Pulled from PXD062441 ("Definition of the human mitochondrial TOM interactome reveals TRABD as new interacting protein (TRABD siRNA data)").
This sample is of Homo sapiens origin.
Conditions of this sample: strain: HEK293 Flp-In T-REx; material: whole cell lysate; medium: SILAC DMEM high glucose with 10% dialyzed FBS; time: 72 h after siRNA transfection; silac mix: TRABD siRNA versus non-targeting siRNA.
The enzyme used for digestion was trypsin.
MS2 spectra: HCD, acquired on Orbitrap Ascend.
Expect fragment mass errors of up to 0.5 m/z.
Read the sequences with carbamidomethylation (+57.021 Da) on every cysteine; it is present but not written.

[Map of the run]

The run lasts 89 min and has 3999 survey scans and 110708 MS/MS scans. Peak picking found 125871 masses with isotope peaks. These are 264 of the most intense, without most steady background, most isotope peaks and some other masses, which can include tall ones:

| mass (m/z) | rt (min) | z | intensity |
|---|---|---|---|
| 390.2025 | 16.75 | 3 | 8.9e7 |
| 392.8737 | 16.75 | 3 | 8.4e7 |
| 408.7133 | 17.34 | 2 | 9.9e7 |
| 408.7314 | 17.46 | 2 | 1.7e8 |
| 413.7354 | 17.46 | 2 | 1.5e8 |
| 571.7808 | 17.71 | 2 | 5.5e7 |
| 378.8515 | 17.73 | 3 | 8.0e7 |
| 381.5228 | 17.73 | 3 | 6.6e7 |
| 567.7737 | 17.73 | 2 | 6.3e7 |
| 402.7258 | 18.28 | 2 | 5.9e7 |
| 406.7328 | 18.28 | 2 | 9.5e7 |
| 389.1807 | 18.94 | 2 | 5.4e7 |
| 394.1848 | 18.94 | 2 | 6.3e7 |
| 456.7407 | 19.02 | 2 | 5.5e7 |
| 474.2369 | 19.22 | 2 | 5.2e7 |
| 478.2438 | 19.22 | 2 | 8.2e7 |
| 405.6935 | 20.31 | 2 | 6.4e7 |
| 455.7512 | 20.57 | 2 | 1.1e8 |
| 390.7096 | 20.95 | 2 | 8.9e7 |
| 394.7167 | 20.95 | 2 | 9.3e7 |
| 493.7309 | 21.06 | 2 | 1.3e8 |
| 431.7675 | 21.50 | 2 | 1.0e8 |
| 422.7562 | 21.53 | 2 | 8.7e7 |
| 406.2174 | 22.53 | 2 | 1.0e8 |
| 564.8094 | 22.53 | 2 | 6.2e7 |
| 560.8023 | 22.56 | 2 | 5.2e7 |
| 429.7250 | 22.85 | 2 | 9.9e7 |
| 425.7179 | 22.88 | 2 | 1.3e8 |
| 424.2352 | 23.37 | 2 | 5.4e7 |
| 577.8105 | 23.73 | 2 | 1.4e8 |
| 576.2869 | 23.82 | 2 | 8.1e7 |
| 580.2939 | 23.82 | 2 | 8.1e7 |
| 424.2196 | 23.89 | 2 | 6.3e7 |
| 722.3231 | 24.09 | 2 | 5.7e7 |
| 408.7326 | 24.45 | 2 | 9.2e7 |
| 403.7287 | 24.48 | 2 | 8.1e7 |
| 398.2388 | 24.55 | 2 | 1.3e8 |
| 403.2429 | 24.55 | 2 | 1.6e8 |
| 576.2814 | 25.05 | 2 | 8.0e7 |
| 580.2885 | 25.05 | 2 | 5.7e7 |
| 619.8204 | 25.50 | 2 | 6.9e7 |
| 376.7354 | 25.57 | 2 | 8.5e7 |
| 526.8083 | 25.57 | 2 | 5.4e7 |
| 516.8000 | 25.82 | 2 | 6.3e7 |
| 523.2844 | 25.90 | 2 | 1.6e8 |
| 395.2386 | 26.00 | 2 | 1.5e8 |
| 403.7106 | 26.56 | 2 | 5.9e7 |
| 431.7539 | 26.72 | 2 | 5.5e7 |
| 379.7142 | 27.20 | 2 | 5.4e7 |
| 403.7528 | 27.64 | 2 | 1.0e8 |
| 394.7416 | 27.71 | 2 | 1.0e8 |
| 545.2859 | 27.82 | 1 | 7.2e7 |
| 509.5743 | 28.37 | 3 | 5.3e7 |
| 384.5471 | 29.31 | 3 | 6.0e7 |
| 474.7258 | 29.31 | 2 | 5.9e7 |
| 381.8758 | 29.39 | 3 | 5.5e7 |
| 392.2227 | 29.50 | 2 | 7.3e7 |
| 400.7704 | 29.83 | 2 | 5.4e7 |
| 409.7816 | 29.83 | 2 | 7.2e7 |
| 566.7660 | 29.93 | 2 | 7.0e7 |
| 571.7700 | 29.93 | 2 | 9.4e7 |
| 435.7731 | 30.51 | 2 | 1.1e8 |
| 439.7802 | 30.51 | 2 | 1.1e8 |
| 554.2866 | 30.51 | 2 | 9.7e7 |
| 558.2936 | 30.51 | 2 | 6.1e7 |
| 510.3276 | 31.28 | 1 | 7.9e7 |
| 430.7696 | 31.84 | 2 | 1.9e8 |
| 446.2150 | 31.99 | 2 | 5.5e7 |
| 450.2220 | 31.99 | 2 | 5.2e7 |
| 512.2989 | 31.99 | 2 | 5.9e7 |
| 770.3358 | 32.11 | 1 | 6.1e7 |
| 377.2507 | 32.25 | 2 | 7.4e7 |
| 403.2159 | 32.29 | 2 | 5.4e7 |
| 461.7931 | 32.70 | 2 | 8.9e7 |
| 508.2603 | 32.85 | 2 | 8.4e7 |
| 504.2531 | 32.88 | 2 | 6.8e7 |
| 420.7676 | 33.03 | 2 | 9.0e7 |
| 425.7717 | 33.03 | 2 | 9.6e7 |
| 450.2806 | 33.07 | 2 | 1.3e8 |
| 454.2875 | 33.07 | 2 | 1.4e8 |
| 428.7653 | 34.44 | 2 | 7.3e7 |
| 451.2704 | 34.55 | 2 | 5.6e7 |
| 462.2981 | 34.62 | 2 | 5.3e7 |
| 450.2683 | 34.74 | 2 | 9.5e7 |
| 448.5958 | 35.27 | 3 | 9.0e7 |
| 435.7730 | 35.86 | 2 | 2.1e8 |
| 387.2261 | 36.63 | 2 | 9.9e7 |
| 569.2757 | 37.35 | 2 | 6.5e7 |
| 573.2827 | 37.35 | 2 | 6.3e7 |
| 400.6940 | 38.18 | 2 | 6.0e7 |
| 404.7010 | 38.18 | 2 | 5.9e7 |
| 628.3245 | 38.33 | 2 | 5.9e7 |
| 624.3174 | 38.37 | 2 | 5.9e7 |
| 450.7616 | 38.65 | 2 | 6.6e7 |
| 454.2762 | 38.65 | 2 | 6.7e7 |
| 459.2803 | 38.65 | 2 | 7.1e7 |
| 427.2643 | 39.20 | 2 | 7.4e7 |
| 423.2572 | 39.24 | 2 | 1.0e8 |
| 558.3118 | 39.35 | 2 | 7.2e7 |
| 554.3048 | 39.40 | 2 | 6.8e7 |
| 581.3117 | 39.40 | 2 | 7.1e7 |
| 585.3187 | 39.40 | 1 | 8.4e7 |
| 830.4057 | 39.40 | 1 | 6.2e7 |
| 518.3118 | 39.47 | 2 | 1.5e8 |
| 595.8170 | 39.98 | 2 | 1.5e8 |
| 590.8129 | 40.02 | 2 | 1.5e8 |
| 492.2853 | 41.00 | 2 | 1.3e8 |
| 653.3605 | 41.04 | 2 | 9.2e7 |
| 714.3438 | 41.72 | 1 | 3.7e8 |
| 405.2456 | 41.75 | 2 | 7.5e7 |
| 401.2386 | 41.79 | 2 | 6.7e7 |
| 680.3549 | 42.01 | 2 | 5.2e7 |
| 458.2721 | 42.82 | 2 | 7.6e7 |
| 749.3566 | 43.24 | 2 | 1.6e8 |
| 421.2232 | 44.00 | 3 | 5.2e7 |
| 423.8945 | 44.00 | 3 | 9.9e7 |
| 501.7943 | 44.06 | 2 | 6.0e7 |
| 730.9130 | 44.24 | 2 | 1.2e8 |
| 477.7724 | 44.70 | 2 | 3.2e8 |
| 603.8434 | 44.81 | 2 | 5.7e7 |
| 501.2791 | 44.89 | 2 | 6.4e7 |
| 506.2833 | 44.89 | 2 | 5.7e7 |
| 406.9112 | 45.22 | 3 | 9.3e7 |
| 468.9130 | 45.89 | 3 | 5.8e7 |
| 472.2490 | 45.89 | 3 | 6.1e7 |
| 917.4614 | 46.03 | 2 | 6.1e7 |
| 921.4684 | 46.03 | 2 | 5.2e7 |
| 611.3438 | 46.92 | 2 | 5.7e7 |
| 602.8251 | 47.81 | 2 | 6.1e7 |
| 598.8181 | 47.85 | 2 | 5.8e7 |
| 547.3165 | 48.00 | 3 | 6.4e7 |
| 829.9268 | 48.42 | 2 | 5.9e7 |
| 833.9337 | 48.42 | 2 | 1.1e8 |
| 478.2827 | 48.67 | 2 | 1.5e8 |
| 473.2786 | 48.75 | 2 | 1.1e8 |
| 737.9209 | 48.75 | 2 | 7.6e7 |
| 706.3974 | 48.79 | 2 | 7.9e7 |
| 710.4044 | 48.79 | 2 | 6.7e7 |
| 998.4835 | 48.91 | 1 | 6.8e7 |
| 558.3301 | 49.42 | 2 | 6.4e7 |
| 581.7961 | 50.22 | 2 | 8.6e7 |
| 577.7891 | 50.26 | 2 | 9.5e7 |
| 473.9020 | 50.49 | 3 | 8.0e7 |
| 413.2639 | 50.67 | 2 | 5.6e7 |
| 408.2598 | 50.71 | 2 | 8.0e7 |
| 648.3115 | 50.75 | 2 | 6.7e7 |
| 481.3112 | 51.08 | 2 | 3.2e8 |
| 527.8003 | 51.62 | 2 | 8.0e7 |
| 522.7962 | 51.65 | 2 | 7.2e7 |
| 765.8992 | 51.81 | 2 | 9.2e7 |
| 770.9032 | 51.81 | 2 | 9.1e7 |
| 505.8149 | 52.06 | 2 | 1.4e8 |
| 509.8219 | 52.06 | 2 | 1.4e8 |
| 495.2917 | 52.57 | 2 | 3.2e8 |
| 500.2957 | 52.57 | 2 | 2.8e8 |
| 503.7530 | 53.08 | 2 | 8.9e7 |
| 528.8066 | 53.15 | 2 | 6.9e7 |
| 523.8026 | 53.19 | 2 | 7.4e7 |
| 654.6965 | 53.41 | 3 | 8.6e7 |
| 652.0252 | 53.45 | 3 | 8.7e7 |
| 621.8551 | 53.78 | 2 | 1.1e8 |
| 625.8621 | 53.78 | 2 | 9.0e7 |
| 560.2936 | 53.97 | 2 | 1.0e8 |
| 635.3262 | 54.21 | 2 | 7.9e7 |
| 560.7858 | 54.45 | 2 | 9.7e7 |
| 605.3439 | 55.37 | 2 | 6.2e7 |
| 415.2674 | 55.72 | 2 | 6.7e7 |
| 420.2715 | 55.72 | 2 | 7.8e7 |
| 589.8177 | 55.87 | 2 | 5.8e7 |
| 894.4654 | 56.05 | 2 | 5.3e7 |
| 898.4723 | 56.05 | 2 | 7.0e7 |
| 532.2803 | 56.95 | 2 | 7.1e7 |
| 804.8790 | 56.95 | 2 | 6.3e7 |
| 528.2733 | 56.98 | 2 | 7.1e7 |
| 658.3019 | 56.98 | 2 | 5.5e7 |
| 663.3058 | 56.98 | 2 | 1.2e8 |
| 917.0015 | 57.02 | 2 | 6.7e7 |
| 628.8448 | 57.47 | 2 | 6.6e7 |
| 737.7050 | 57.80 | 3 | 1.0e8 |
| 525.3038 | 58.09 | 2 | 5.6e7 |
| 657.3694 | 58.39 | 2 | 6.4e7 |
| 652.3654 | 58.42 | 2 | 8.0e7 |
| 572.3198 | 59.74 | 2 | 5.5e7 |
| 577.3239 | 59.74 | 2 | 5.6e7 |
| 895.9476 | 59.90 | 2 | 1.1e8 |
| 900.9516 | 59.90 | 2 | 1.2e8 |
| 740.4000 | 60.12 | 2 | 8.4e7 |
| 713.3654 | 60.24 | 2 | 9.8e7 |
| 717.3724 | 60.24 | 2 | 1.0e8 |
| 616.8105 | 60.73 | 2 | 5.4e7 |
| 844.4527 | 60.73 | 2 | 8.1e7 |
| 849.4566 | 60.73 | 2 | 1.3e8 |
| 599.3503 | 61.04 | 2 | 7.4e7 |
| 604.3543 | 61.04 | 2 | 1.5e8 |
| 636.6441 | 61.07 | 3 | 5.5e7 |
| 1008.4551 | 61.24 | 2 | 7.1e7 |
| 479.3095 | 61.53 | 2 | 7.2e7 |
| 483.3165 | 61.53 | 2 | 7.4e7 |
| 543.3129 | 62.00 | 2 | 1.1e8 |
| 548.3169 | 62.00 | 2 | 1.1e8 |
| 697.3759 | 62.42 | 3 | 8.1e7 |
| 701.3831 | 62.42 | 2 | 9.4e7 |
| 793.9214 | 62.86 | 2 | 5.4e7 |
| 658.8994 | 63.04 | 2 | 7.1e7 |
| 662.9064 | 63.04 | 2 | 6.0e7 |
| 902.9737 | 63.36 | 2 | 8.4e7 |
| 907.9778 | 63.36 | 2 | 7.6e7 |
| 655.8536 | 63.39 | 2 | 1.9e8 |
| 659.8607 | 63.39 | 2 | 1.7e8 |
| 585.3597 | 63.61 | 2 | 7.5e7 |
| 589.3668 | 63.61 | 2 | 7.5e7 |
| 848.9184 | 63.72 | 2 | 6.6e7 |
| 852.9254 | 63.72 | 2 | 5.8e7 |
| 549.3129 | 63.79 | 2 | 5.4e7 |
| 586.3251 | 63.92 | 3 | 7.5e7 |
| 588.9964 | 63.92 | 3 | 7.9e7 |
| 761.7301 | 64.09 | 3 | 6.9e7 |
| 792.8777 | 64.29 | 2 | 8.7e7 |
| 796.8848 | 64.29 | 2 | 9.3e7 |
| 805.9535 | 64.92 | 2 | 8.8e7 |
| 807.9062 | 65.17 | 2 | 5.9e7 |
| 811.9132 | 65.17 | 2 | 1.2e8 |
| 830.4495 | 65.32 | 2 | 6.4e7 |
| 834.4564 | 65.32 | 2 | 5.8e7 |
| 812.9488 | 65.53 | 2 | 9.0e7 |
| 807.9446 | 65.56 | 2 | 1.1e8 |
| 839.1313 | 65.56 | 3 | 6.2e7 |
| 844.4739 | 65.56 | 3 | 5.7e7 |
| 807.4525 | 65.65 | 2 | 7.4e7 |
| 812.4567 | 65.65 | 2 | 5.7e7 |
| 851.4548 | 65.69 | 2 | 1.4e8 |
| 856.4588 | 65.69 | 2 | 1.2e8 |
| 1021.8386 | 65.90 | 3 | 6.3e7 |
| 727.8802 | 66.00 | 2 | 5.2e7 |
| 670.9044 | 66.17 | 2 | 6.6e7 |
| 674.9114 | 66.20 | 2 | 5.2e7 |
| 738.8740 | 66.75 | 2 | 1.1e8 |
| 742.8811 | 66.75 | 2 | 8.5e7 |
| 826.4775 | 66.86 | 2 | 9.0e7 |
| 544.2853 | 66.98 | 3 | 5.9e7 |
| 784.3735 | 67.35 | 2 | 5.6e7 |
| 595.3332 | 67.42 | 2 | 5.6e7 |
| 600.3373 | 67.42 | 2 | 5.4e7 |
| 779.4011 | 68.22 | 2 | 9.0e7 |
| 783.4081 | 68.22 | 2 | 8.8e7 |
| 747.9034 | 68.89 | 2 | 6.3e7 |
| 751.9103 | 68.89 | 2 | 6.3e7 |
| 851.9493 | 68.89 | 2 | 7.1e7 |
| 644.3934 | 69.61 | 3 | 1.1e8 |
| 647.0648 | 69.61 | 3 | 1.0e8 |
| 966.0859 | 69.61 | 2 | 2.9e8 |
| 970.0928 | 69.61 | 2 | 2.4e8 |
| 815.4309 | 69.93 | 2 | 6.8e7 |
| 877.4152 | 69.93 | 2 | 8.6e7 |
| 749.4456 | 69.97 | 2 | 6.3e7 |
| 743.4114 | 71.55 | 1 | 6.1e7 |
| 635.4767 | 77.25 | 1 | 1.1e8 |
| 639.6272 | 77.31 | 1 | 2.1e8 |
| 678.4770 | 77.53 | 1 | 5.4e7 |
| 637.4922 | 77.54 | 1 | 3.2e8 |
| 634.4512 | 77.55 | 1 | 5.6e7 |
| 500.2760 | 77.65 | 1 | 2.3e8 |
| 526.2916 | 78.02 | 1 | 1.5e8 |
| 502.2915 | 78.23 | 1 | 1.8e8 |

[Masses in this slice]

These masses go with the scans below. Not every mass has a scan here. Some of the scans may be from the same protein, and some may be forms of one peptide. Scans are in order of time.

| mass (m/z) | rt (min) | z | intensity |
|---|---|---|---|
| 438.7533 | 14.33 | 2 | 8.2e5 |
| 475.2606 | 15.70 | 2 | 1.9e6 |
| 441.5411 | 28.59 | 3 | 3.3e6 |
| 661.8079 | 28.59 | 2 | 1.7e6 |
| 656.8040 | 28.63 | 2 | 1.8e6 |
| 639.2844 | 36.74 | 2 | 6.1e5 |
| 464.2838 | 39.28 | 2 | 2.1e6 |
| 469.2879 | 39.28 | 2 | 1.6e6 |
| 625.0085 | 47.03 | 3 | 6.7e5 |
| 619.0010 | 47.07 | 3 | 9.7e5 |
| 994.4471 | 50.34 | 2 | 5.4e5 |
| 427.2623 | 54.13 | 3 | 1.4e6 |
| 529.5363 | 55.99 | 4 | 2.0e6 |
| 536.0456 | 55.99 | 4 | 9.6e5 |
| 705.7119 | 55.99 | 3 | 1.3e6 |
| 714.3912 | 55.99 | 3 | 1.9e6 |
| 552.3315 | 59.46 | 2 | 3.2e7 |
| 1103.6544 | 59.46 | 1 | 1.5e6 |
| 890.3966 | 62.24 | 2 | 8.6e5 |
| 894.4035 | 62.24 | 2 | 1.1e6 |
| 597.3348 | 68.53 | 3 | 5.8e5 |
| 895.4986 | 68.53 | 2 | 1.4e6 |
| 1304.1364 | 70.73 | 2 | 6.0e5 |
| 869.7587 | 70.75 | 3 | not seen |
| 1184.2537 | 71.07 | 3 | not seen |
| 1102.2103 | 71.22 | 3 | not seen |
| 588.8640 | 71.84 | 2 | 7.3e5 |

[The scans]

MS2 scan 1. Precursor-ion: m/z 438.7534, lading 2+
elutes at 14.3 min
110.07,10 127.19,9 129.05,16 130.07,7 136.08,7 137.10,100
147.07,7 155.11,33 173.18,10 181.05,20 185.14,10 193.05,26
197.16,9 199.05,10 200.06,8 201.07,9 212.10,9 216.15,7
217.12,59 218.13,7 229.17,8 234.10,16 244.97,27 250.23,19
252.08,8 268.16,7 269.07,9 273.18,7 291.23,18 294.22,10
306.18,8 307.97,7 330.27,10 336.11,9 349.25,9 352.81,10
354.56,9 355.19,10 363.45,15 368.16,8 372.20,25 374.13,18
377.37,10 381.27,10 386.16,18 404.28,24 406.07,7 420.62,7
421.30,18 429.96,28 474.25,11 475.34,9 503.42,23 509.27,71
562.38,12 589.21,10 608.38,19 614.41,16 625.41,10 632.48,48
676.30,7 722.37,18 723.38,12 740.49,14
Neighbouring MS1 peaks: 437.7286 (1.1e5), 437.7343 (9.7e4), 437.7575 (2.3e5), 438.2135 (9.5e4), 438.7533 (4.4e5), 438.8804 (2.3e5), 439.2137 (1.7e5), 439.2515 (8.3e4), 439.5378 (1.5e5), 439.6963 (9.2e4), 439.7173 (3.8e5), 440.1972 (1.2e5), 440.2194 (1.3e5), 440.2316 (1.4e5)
Peak identities: 155.11 y1 +K(+8); 291.23 y2 +K(+8); 404.28 y3 +L; 503.42 y4 +V; 632.48 y5 +E; 381.27 y6++ +E; 244.97 b2 +DE; 374.13 b3 +E; 722.37 b6 +VLK(+8); 137.10 y1-H2O; 273.18 y2-H2O; 614.41 y5-H2O; 217.12 a2; 429.96 parent-H2O++
Top candidate: DEEVLK(+8)K(+8) (99%)

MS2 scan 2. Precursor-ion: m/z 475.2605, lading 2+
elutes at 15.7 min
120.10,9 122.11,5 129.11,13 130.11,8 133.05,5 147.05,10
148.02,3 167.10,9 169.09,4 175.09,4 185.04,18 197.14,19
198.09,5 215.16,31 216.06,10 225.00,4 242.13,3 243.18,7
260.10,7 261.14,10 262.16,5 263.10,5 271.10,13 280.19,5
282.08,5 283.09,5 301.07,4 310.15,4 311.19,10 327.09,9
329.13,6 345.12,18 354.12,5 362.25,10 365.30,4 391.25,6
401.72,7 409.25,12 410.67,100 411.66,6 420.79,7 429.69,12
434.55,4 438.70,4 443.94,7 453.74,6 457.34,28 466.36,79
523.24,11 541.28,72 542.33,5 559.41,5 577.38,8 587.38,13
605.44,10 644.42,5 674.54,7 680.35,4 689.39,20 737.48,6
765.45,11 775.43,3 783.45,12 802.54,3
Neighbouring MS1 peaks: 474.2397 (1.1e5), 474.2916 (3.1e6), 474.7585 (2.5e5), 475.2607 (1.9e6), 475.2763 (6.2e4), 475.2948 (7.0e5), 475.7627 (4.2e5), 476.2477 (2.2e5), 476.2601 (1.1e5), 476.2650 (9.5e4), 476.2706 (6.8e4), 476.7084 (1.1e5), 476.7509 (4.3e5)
Peak identities: 185.04 y1 +R(+10); 345.12 y2 +C; 541.28 y4 +PV; 271.10 y4++; 410.67 y6++ +IR(+10); 243.18 b2 +EI; 409.25 b3 +R(+10); 605.44 b5 +PV; 765.45 b6 +C; 167.10 y1-H2O; 327.09 y2-H2O; 523.24 y4-H2O; 689.39 y5-H2O; 391.25 b3-H2O; 587.38 b5-H2O; 215.16 a2; 577.38 a5; 466.36 parent-H2O++; 542.33 y4 isotope
Top candidate: EIR(+10)PVCR(+10) (99%)

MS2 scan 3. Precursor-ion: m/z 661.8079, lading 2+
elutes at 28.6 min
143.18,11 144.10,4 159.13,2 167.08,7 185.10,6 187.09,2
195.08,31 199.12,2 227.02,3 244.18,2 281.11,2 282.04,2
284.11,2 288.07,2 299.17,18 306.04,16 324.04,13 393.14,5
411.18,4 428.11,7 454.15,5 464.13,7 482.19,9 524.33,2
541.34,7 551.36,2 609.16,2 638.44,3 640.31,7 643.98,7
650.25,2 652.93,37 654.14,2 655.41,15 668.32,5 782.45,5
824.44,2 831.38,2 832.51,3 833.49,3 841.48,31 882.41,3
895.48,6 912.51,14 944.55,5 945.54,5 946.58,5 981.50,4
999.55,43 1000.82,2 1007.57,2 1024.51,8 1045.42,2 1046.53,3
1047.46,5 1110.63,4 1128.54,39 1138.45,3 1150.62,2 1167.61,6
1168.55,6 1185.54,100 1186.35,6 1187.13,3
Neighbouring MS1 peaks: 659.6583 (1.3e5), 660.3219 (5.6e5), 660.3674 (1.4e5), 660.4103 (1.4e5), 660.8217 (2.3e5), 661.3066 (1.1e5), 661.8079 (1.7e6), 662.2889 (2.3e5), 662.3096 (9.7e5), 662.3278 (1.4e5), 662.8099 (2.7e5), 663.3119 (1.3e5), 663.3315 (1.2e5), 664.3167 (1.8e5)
Peak identities: 185.10 y1 +R(+10); 299.17 y2 +N; 428.11 y3 +E; 541.34 y4 +L; 655.41 y5 +N; 841.48 y6 +W; 912.51 y7 +A; 999.55 y8 +S; 1128.54 y9 +E; 1185.54 y10 +G; 195.08 b2 +HG; 324.04 b3 +E; 482.19 b5 +SA; 668.32 b6 +W; 782.45 b7 +N; 1024.51 b9 +LE; 1138.45 b10 +N; 281.11 y2-H2O; 524.33 y4-NH3; 824.44 y6-NH3; 981.50 y8-H2O; 1167.61 y10-H2O; 306.04 b3-H2O; 393.14 b4-H2O; 464.13 b5-H2O; 650.25 b6-H2O; 640.31 a6; 652.93 parent-H2O++; 159.13 imm. W; 1186.35 y10 isotope
Top candidate: HGESAWNLENR(+10) (99%)

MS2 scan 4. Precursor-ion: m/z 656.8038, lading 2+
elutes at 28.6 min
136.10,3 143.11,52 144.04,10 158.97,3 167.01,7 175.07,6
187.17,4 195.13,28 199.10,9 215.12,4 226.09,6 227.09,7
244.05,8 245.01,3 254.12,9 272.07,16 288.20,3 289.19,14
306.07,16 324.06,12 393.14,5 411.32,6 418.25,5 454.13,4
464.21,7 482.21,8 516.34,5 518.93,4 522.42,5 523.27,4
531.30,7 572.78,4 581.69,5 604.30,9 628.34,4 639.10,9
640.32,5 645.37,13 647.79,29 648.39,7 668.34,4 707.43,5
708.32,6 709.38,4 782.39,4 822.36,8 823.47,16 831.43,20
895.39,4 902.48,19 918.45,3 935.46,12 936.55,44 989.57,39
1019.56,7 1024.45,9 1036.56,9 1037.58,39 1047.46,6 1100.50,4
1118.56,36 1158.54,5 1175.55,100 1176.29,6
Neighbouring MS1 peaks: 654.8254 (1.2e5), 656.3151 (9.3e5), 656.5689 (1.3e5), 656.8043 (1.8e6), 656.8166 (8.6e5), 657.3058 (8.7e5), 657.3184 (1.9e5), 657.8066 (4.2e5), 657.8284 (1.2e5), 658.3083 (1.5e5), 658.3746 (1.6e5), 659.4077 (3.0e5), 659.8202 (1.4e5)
Compared with scan 3, this peptide measures about 10.01 Da lighter. Shared peaks include that scan's b2, b3, b5, b6, b7 and b9. Shifted by that mass: scan 3's y1 to 175.07, y2 to 289.19, y3 to 418.25, y4 to 531.30, y5 to 645.37.
Peak identities: 175.07 y1 +R; 289.19 y2 +N; 418.25 y3 +E; 531.30 y4 +L; 645.37 y5 +N; 831.43 y6 +W; 902.48 y7 +A; 989.57 y8 +S; 1118.56 y9 +E; 1175.55 y10 +G; 195.13 b2 +HG; 324.06 b3 +E; 411.32 b4 +S; 482.21 b5 +A; 668.34 b6 +W; 782.39 b7 +N; 895.39 b8 +L; 1024.45 b9 +E; 272.07 y2-NH3; 628.34 y5-NH3; 1100.50 y9-H2O; 1158.54 y10-NH3; 306.07 b3-H2O; 393.14 b4-H2O; 464.21 b5-H2O; 647.79 parent-H2O++
Top candidate: HGESAWNLENR (99%)

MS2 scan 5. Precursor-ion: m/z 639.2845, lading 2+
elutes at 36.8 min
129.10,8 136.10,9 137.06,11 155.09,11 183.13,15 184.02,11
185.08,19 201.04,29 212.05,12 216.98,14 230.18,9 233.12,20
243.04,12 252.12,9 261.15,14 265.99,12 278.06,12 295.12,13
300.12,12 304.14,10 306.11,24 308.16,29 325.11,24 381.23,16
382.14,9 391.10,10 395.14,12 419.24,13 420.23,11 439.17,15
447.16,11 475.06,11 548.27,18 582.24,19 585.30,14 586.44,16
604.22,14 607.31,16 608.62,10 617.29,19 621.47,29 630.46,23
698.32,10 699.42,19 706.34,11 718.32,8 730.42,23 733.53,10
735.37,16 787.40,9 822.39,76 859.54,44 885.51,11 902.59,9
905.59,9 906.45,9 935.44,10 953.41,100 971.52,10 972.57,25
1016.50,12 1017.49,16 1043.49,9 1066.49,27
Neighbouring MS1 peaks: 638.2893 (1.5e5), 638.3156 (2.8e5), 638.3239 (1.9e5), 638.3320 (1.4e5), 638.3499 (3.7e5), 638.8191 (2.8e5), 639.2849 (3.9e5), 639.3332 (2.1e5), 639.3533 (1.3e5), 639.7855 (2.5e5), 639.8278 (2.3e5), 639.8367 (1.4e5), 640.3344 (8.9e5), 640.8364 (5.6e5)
Peak identities: 185.08 y1 +R(+10); 300.12 y2 +D; 447.16 y3 +F; 607.31 y4 +C; 735.37 y5 +Q; 822.39 y6 +S; 953.41 y7 +M; 1066.49 y8 +I; 212.05 b2 +NP; 325.11 b3 +I; 718.32 y5-NH3; 935.44 y7-H2O; 308.16 b3-NH3; 439.17 b4-NH3; 630.46 parent-H2O++
Top candidate: NPIMSQCFDR(+10) (99%)

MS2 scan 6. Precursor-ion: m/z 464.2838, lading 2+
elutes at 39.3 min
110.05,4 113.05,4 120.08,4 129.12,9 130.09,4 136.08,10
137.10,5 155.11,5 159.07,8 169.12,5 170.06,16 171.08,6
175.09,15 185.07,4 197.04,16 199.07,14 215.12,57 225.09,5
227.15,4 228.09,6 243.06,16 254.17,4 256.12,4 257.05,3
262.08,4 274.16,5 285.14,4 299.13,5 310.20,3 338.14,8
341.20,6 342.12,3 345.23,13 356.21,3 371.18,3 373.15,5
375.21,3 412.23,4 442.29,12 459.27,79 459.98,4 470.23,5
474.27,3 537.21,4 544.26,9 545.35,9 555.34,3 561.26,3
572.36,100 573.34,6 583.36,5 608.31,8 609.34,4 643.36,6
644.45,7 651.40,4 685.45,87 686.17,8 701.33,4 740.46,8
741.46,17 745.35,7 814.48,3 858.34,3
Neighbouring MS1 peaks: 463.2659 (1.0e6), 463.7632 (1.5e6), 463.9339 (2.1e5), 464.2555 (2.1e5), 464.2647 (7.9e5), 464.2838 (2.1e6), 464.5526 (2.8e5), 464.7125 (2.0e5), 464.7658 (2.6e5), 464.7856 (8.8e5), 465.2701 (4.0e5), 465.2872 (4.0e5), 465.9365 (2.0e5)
Peak identities: 175.09 y1 +R; 274.16 y2 +V; 345.23 y3 +A; 459.27 y4 +N; 572.36 y5 +I; 685.45 y6 +I; 243.06 b2 +EI; 356.21 b3 +I; 583.36 b5 +IN; 442.29 y4-NH3; 225.09 b2-H2O; 338.14 b3-H2O; 215.12 a2; 573.34 y5 isotope
Top candidate: EIIINAVR (99%)

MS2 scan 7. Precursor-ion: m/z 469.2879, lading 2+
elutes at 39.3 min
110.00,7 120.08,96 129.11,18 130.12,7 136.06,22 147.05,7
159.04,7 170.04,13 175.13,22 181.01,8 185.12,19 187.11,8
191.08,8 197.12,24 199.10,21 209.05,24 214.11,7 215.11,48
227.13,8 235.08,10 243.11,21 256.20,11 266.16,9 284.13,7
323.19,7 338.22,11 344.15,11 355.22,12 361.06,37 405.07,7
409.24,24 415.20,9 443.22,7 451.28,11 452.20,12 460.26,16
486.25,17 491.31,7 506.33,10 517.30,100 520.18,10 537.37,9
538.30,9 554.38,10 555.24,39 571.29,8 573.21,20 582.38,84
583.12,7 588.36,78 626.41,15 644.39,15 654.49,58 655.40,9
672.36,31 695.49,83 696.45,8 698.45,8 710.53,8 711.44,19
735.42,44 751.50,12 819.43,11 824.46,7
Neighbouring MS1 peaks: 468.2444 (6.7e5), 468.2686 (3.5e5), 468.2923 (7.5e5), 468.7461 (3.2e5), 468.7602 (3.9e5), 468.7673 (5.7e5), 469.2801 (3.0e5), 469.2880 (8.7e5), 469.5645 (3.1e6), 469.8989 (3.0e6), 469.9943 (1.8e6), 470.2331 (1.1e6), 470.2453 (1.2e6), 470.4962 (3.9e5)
Against scan 6, the neutral mass is about 10.01 Da heavier. Recurring here: scan 6's b2. Shifted by that mass: that scan's y1 to 185.12, y2 to 284.13, y3 to 355.22, y5 to 582.38, y6 to 695.49.
Peak identities: 185.12 y1 +R(+10); 284.13 y2 +V; 355.22 y3 +A; 582.38 y5 +IN; 695.49 y6 +I; 243.11 b2 +EI; 654.49 b6; 266.16 y2-H2O; 451.28 b4-H2O; 735.42 b7-H2O; 215.11 a2; 626.41 a6; 338.22 b3-H2O or y3-NH3; 460.26 parent-H2O++; 655.40 b6 isotope; 696.45 y6 isotope
Top candidate: EIIINAVR(+10) (99%)

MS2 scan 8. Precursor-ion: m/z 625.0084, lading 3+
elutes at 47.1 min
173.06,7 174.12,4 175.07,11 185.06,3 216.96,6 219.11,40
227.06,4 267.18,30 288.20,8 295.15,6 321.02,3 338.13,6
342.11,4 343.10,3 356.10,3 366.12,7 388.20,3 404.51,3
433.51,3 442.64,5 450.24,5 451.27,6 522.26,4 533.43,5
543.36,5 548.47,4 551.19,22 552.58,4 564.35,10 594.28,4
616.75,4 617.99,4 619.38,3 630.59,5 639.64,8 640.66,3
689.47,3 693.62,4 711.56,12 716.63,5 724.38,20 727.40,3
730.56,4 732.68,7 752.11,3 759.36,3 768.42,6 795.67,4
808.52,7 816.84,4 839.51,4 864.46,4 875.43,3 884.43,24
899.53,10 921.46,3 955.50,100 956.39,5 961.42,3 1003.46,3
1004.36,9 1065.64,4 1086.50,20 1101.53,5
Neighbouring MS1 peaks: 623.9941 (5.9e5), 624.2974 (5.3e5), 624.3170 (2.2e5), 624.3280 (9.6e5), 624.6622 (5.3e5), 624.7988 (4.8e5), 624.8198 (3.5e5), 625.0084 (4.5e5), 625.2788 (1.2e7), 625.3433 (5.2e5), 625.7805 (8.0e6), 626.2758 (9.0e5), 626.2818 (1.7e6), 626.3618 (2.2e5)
Peak identities: 185.06 y1 +R(+10); 543.36 y5; 711.56 y7 +PA; 752.11 y14++; 1065.64 b10; 630.59 b12++ +PP; 899.53 y17-H2O++
Top candidate: GLSLVDK(+8)ENTPPALSGTR(+10) (30%)

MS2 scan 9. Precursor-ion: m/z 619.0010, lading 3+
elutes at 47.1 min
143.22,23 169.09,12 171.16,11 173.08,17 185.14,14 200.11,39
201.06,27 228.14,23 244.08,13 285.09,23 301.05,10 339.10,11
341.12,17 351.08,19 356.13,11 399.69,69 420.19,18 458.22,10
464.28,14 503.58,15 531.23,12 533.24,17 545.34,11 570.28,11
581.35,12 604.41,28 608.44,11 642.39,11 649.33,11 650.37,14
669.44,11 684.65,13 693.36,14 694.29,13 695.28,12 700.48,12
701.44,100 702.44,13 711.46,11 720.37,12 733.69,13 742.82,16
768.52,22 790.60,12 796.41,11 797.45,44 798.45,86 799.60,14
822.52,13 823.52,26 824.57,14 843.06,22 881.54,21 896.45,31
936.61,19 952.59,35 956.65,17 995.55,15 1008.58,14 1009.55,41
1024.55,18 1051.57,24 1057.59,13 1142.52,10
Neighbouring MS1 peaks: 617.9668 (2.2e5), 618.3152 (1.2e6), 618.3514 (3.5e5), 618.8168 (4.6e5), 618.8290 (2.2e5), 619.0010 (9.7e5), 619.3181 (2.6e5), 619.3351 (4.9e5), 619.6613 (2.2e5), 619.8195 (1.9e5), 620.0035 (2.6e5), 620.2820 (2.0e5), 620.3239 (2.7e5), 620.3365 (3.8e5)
Peak identities: 420.19 y4; 533.24 y5 +L; 604.41 y6 +A; 701.44 y7 +P; 798.45 y8 +P; 399.69 y8++; 1142.52 y11 +ENT; 693.36 y13++ +DK; 742.82 y14++ +V; 843.06 y16++ +SL; 171.16 b2 +GL; 956.65 b9; 1057.59 b10 +T; 995.55 y10-H2O; 790.60 b16++ or y15-H2O++; 702.44 y7 isotope
Top candidate: GLSLVDKENTPPALSGTR (99%)

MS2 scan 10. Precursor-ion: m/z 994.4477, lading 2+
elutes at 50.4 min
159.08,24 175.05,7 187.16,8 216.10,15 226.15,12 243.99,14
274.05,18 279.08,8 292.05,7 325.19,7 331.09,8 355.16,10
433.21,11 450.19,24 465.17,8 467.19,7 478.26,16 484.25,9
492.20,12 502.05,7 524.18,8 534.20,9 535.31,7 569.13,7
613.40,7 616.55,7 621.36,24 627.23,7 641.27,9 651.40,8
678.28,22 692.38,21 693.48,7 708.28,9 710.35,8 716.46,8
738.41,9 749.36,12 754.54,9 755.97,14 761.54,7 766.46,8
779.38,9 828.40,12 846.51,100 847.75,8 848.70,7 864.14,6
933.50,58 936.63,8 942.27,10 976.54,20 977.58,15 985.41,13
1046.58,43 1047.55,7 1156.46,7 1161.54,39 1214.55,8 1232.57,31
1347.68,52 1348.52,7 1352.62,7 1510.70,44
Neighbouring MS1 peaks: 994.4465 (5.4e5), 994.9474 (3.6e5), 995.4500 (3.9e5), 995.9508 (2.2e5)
Peak identities: 226.15 y2 +AK(+8); 355.16 y3 +E; 484.25 y4 +E; 621.36 y5 +H; 678.28 y6 +G; 749.36 y7 +A; 846.51 y8 +P; 933.50 y9 +S; 1046.58 y10 +L; 1161.54 y11 +D; 1232.57 y12 +A; 1347.68 y13 +D; 1510.70 y14 +Y; 755.97 y14++; 292.05 b3 +FSG; 478.26 b4 +W; 641.27 b5 +Y; 942.27 b8 +DAD; 828.40 y8-H2O; 1214.55 y12-H2O; 274.05 b3-H2O; 738.41 b6-H2O; 450.19 a4; 613.40 a5; 985.41 parent-H2O++; 159.08 imm. W; 1047.55 y10 isotope; 1348.52 y13 isotope
Top candidate: FSGWYDADLSPAGHEEAK(+8) (99%)

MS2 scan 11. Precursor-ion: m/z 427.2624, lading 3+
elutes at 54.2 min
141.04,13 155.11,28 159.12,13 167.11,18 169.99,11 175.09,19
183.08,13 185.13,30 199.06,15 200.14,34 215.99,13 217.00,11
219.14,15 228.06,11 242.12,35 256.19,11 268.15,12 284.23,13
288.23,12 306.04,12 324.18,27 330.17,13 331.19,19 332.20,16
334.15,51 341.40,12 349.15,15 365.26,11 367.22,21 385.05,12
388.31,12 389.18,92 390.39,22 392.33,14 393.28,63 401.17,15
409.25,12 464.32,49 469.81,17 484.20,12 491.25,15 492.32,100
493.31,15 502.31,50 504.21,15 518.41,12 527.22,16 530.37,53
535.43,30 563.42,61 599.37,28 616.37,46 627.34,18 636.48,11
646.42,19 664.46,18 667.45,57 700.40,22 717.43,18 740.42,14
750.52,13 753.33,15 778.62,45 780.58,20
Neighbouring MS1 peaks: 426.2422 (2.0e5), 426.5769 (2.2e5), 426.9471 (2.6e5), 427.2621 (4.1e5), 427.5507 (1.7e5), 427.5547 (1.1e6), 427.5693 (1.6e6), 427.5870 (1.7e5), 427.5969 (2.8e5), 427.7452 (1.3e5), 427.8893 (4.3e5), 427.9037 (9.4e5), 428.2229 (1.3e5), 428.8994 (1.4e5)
Peak identities: 185.13 y1 +R(+10); 242.12 y2 +G; 389.18 y3 +F; 502.31 y4 +L; 616.37 y5 +N; 717.43 y6 +T; 393.28 b3 +R(+10)IL; 492.32 b4 +V; 563.42 b5 +A; 664.46 b6 +T; 778.62 b7 +N; 167.11 y1-H2O; 646.42 b6-H2O; 365.26 a3; 493.31 b4 isotope
Top candidate: R(+10)ILVATNLFGR(+10) (99%)

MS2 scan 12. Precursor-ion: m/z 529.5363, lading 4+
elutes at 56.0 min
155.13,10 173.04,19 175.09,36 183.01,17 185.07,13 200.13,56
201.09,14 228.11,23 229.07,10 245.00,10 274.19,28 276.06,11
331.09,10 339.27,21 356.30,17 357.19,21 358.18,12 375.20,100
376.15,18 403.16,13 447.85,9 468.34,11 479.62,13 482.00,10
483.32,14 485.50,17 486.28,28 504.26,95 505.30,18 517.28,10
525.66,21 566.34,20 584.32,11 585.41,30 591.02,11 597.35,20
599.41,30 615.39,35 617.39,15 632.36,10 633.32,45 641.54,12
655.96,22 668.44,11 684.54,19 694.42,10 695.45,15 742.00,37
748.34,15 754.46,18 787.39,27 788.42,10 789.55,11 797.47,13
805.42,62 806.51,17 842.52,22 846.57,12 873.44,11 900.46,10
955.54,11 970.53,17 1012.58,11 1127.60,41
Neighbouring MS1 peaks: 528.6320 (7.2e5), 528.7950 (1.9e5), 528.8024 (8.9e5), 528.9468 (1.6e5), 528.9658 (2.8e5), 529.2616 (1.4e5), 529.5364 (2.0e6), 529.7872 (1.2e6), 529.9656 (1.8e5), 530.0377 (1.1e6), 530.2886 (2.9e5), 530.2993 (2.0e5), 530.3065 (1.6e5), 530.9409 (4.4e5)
Peak identities: 175.09 y1 +R; 274.19 y2 +V; 375.20 y3 +T; 504.26 y4 +E; 633.32 y5 +E; 748.34 y6 +D; 805.42 y7 +G; 403.16 y7++; 597.35 y10++ +QFL; 228.11 b2 +NL; 356.30 b3 +K; 566.34 b5 +PI; 694.42 b6 +K; 599.41 b10++; 655.96 b11++ +L; 684.54 b12++ +G; 742.00 b13++ +D; 357.19 y3-H2O; 486.28 y4-H2O; 900.46 y8-H2O; 797.47 b14-H2O++; 200.13 a2; 376.15 y3 isotope; 505.30 y4 isotope
Top candidate: NLKPIKPMQFLGDEETVR (99%)

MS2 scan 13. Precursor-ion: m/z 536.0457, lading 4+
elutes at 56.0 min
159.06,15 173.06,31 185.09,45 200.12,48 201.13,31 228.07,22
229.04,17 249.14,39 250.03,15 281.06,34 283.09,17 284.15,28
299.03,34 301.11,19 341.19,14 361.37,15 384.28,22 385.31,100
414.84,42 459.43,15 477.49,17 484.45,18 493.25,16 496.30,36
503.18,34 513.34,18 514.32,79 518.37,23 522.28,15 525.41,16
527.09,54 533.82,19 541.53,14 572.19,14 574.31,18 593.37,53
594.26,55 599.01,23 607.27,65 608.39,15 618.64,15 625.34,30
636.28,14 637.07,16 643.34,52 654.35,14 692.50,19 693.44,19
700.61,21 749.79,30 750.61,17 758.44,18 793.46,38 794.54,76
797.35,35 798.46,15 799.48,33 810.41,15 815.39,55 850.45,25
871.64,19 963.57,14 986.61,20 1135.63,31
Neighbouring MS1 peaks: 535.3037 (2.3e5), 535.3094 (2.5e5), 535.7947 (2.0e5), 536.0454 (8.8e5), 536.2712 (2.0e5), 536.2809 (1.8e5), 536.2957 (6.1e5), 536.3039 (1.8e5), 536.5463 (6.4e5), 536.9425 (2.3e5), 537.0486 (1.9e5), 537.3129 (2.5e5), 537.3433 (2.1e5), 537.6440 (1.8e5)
Peak identities: 185.09 y1 +R(+10); 284.15 y2 +V; 385.31 y3 +T; 514.32 y4 +E; 643.34 y5 +E; 758.44 y6 +D; 815.39 y7 +G; 228.07 b2 +NL; 574.31 b5 +K(+8)PI; 533.82 b9++; 607.27 b10++ +F; 749.79 b13++ +LGD; 625.34 y5-H2O; 693.44 b6-NH3; 200.12 a2; 593.37 y15+++ or y10-H2O++; 692.50 b6-H2O or b12++
Top candidate: NLK(+8)PIK(+8)PMQFLGDEETVR(+10) (99%)

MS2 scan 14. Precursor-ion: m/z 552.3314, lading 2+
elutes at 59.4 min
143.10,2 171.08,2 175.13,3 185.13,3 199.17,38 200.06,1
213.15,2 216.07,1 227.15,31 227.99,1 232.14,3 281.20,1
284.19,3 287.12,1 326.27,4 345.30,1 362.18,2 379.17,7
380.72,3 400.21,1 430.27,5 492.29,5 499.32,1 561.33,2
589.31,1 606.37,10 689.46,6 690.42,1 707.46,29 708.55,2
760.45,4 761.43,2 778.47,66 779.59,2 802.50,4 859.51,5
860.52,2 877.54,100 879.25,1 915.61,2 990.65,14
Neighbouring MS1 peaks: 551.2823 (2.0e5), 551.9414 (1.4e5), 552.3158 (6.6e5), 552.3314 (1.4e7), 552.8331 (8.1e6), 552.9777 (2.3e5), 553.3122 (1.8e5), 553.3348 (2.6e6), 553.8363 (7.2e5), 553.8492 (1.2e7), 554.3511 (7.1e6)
Peak identities: 175.13 y1 +R; 232.14 y2 +G; 379.17 y3 +F; 492.29 y4 +L; 606.37 y5 +N; 707.46 y6 +T; 778.47 y7 +A; 877.54 y8 +V; 990.65 y9 +L; 227.15 b2 +IL; 326.27 b3 +V; 689.46 y6-H2O; 760.45 y7-H2O; 380.72 y7-H2O++; 859.51 y8-H2O; 430.27 y8-H2O++; 199.17 a2; 779.59 y7 isotope
Top candidate: ILVATNLFGR (99%)

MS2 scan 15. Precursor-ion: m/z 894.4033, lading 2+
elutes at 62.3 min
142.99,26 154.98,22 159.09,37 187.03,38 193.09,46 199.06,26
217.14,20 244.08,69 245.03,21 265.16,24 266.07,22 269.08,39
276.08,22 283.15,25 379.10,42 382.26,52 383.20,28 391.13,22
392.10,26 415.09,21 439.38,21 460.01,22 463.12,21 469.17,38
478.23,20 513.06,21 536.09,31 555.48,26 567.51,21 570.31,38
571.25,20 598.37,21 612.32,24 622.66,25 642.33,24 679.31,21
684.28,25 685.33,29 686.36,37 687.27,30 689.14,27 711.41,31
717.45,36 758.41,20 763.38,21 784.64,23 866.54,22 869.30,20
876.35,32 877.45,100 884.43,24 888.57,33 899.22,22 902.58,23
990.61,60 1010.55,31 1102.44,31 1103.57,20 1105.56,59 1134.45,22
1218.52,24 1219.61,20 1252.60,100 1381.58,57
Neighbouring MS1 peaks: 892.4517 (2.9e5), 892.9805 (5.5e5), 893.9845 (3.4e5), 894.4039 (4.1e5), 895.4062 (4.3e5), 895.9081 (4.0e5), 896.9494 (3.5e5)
Peak identities: 154.98 y1 +K(+8); 283.15 y2 +Q; 382.26 y3 +V; 469.17 y4 +S; 570.31 y5 +T; 717.45 y6 +F; 877.45 y7 +C; 439.38 y7++; 990.61 y8 +I; 1105.56 y9 +D; 1252.60 y10 +F; 1381.58 y11 +E; 187.03 b2 +DA; 244.08 b3 +G; 536.09 b5 +YE; 1218.52 b10; 265.16 y2-H2O; 159.09 a2; 1219.61 b10 isotope
Top candidate: DAGYEFDICFTSVQK(+8) (99%)

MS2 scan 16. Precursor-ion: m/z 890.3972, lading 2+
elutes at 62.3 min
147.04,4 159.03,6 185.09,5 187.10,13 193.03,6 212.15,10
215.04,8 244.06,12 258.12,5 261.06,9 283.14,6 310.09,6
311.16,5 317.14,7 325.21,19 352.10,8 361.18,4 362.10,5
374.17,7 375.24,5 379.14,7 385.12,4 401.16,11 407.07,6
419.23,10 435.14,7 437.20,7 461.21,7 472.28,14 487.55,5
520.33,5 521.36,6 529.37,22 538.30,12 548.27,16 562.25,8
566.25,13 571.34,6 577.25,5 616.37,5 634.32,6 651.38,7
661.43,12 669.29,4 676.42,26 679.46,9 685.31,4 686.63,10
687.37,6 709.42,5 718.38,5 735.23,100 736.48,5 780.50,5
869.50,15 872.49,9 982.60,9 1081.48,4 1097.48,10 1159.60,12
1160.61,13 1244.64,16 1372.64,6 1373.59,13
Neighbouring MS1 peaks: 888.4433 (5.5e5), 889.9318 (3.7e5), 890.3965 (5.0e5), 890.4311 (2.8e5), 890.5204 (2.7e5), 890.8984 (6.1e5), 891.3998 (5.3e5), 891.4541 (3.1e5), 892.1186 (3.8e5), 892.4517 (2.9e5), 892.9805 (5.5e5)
Relative to scan 15, the neutral mass is about 8.01 Da lighter. The peaks in common include that scan's b2 and b3. Shifted by that mass: scan 15's y1 to 147.04, y3 to 374.17, y4 to 461.21, y5 to 562.25, y6 to 709.42.
Peak identities: 147.04 y1 +K; 374.17 y3 +VQ; 461.21 y4 +S; 562.25 y5 +T; 709.42 y6 +F; 869.50 y7 +C; 435.14 y7++; 982.60 y8 +I; 1097.48 y9 +D; 1244.64 y10 +F; 1373.59 y11 +E; 687.37 y11++; 187.10 b2 +DA; 244.06 b3 +G; 407.07 b4 +Y; 258.12 y2-NH3; 780.50 b7-H2O; 159.03 a2; 379.14 a4
Top candidate: DAGYEFDICFTSVQK (99%)

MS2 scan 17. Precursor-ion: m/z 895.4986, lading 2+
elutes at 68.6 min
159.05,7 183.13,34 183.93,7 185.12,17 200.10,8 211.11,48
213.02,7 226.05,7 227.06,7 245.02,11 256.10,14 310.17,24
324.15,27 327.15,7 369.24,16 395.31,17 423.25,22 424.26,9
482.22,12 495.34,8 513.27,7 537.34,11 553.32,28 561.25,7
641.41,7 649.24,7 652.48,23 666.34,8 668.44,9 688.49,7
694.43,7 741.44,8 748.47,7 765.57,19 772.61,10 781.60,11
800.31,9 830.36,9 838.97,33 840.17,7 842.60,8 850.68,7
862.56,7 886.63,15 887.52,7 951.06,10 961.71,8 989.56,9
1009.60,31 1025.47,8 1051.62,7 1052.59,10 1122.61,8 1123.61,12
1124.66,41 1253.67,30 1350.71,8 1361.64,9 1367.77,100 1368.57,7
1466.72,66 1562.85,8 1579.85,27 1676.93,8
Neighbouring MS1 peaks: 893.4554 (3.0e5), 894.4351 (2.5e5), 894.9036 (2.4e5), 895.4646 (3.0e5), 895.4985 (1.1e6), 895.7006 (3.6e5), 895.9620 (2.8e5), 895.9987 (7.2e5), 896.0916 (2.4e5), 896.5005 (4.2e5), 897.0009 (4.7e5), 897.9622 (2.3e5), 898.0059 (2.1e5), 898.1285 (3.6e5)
Peak identities: 185.12 y1 +R(+10); 256.10 y2 +A; 369.24 y3 +I; 482.22 y4 +I; 553.32 y5 +A; 652.48 y6 +V; 765.57 y7 +L; 1009.60 y9 +DE; 1124.66 y10 +D; 1253.67 y11 +E; 1367.77 y12 +N; 1466.72 y13 +V; 1579.85 y14 +I; 1676.93 y15 +P; 838.97 y15++; 211.11 b2 +LP; 324.15 b3 +I; 423.25 b4 +V; 537.34 b5 +N; 666.34 b6 +E; 1025.47 b9 +DDE; 748.47 y7-NH3; 1350.71 y12-NH3; 1562.85 y14-NH3; 649.24 b6-NH3; 183.13 a2; 395.31 a4; 781.60 y14-H2O++ or b7; 886.63 parent-H2O++; 424.26 b4 isotope
Top candidate: LPIVNEDDELVAIIAR(+10) (99%)

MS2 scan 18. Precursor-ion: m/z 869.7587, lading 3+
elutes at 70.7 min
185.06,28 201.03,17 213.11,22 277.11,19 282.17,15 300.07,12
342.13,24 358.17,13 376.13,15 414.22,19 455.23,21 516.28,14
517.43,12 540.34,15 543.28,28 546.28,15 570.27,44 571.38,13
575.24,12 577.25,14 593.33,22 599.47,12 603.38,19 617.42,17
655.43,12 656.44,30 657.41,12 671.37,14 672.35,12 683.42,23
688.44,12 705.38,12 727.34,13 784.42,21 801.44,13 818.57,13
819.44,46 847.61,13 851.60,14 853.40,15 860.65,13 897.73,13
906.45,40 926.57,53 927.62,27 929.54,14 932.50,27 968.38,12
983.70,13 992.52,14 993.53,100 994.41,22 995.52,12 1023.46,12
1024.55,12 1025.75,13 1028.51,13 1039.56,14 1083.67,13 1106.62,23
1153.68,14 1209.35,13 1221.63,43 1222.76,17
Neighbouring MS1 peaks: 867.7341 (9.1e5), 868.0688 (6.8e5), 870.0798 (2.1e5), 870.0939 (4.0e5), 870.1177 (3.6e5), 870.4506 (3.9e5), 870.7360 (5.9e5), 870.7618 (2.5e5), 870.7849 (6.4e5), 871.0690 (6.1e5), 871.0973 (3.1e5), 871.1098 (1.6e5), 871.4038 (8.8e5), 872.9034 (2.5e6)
Peak identities: 185.06 y1 +R(+10); 414.22 y3 +QT; 543.28 y4 +E; 656.44 y5 +I; 906.45 y7 +SY; 993.53 y8 +S; 1106.62 y9 +I; 1221.63 y10 +D; 277.11 b2 +FE; 376.13 b3 +V; 603.38 b5 +NI; 932.50 b8 +SEL; 851.60 b15++; 358.17 b3-H2O; 801.44 b7-H2O or y6-H2O; 819.44 y6 or b7; 657.41 y5 isotope; 994.41 y8 isotope; 1222.76 y10 isotope
Top candidate: FEVNISELPDEIDISSYIEQTR(+10) (99%)

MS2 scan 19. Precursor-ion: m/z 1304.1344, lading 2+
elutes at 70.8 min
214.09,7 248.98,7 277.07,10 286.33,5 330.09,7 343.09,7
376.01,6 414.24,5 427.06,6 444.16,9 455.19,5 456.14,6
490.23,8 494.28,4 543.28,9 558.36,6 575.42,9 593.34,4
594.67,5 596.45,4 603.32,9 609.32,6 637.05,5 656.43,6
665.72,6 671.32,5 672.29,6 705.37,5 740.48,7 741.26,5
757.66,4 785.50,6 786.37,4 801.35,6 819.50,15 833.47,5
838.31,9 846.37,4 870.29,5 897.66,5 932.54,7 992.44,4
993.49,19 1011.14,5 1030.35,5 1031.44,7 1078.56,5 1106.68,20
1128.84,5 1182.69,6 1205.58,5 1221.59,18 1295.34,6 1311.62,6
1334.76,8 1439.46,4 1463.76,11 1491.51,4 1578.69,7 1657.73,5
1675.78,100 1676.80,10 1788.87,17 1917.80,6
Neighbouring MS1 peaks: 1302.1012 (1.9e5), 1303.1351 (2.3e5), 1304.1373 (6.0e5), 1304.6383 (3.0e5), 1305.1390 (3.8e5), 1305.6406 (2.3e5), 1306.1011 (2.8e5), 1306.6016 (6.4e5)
The same neutral mass as scan 18, at another charge and at about the same time. The peaks in common include that scan's b5, b8, y3, y4, y5, y8, y9 and y10.
Peak identities: 286.33 y2 +TR(+10); 414.24 y3 +Q; 543.28 y4 +E; 656.43 y5 +I; 993.49 y8 +SSY; 1106.68 y9 +I; 1221.59 y10 +D; 1334.76 y11 +I; 1463.76 y12 +E; 1578.69 y13 +D; 1675.78 y14 +P; 838.31 y14++; 1917.80 y16 +EL; 277.07 b2 +FE; 490.23 b4 +VN; 603.32 b5 +I; 932.54 b8 +SEL; 1657.73 y14-H2O; 672.29 b6-H2O; 248.98 a2; 575.42 a5; 819.50 y6 or b7; 1788.87 y15 or b16; 1295.34 parent-H2O++; 1676.80 y14 isotope
Top candidate: FEVNISELPDEIDISSYIEQTR(+10) (99%)

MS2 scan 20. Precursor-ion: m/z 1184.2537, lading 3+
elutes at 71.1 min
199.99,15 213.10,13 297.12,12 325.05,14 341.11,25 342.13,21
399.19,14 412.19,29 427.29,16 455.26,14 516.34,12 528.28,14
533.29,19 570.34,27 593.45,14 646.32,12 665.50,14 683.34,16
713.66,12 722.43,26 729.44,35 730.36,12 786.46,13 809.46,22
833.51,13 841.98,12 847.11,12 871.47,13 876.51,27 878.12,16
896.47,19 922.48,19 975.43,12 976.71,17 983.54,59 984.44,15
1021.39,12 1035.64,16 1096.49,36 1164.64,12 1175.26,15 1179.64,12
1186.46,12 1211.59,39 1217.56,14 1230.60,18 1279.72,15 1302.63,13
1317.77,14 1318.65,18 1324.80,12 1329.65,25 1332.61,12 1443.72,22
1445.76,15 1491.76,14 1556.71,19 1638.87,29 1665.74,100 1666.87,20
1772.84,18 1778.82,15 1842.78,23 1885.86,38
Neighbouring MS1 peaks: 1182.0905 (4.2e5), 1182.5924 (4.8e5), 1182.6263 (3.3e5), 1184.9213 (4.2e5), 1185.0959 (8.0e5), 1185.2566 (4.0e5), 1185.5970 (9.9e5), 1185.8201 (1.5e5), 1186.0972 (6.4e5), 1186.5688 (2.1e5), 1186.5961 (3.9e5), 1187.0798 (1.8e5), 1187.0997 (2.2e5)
Peak identities: 533.29 y4; 646.32 y5 +I; 809.46 y6 +Y; 896.47 y7 +S; 983.54 y8 +S; 1096.49 y9 +I; 1211.59 y10 +D; 1324.80 y11 +I; 1665.74 y14 +PDE; 833.51 y14++; 1778.82 y15 +L; 341.11 b3 +ILN; 683.34 b6 +DVQ; 1230.60 b10; 1329.65 b11 +V; 665.50 b11++; 1443.72 b12 +N; 722.43 b12++; 1556.71 b13 +I; 1772.84 b15 +SE; 1885.86 b16 +L; 878.12 b15-H2O++; 984.44 y8 isotope; 1666.87 y14 isotope
Top candidate: ILNDVQDRFEVNISELPDEIDISSYIEQTR (99%)

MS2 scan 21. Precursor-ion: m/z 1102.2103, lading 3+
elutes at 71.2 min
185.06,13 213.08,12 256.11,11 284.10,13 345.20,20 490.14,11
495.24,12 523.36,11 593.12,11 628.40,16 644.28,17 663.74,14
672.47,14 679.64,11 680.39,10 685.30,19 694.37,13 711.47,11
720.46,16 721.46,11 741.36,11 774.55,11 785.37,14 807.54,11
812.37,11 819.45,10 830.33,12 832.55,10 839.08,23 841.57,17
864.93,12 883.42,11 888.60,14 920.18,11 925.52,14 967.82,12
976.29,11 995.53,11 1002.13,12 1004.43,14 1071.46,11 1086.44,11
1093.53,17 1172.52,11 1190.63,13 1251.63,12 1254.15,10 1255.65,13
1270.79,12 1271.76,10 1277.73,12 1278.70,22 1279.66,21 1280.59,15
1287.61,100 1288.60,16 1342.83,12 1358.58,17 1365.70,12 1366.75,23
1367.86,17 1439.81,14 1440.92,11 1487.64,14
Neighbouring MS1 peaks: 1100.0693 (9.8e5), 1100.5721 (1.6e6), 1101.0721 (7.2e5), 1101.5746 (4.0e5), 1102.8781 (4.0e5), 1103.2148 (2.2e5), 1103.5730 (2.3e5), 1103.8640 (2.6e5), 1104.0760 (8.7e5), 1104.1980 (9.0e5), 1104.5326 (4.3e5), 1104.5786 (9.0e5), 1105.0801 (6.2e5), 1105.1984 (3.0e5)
Peak identities: no ion series assigned
Top candidate: unassigned

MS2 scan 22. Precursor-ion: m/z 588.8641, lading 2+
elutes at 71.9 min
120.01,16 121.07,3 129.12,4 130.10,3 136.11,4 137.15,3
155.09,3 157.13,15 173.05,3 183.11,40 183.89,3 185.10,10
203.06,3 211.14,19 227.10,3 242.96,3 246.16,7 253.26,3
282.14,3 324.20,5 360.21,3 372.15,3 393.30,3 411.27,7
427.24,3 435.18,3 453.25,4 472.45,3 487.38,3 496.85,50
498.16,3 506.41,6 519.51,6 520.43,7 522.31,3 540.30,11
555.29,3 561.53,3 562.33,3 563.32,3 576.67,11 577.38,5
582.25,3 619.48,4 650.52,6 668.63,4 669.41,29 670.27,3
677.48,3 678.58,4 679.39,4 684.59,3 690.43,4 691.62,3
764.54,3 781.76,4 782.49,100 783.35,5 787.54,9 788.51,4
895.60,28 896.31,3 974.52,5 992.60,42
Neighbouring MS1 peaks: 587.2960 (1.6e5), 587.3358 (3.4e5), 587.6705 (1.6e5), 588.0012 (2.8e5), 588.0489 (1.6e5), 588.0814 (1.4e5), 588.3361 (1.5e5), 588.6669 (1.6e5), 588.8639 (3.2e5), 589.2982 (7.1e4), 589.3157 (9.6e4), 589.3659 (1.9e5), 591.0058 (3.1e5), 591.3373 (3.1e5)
Peak identities: 411.27 y3 +LLR(+10); 540.30 y4 +E; 669.41 y5 +E; 782.49 y6 +L; 895.60 y7 +I; 992.60 y8 +P; 496.85 y8++; 282.14 b3 +ALP; 393.30 y3-H2O; 522.31 y4-H2O; 764.54 y6-H2O; 619.48 b6-H2O; 157.13 a2; 185.10 y1 or b2; 670.27 y5 isotope; 783.35 y6 isotope
Top candidate: ALPILEELLR(+10) (99%)

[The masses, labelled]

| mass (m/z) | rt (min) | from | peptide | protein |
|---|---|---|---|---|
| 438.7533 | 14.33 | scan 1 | DEEVLK(+8)K(+8) | DDX39B (or a close relative) |
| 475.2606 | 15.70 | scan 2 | EIR(+10)PVCR(+10) | DDX39B |
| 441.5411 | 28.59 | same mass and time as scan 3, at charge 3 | HGESAWNLENR(+10) | PGAM1 |
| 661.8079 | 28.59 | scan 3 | HGESAWNLENR(+10) | PGAM1 |
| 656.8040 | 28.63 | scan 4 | HGESAWNLENR | PGAM1 |
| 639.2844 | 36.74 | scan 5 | NPIMSQCFDR(+10) | MYO1C |
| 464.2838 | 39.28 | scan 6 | EIIINAVR | RRM2 |
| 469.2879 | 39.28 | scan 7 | EIIINAVR(+10) | RRM2 |
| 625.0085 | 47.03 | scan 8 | GLSLVDK(+8)ENTPPALSGTR(+10) (only a guess) | RRM2, if the peptide is right |
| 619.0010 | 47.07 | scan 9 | GLSLVDKENTPPALSGTR | RRM2 |
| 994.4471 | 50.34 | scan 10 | FSGWYDADLSPAGHEEAK(+8) | PGAM1 |
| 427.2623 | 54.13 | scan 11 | R(+10)ILVATNLFGR(+10) | DDX39B (or a close relative) |
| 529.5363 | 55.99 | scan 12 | NLKPIKPMQFLGDEETVR | PGAM1 |
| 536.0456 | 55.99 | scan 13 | NLK(+8)PIK(+8)PMQFLGDEETVR(+10) | PGAM1 |
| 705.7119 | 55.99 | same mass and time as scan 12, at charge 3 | NLKPIKPMQFLGDEETVR | PGAM1 |
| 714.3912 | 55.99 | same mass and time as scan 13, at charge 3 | NLK(+8)PIK(+8)PMQFLGDEETVR(+10) | PGAM1 |
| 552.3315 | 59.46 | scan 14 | ILVATNLFGR | DDX39B (or a close relative) |
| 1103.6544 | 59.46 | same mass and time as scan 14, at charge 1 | ILVATNLFGR | DDX39B (or a close relative) |
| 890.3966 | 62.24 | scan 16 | DAGYEFDICFTSVQK | PGAM1 |
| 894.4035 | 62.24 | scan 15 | DAGYEFDICFTSVQK(+8) | PGAM1 |
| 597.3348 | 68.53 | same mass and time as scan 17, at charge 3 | LPIVNEDDELVAIIAR(+10) | IMPDH2 |
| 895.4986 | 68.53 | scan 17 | LPIVNEDDELVAIIAR(+10) | IMPDH2 |
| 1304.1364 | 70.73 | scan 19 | FEVNISELPDEIDISSYIEQTR(+10) | DDX39B |
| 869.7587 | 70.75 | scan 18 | FEVNISELPDEIDISSYIEQTR(+10) | DDX39B |
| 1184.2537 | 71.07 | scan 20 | ILNDVQDRFEVNISELPDEIDISSYIEQTR | DDX39B |
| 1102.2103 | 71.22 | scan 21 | unknown | - |
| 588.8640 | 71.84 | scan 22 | ALPILEELLR(+10) | TMTC3 |

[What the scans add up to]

- Scans 1, 2, 11, 14, 18, 19 and 20: 6 peptides of Spliceosome RNA helicase DDX39B (DDX39B, Q13838). These scans cover residues 157-163, 234-240, 339-349 and 399-428 of its 428 residues. 3 of the peptides could also come from a close relative.
- Scans 3, 4, 10, 12, 13, 15 and 16: 4 peptides of Phosphoglycerate mutase 1 (PGAM1, P18669). These scans cover residues 11-39, 47-61 and 223-240 of its 254 residues.
- Scans 6, 7 and 9: 2 peptides of Ribonucleoside-diphosphate reductase subunit M2 (RRM2, P31350). These scans cover residues 24-41 and 291-298 of its 389 residues. Scan 8 may belong here too.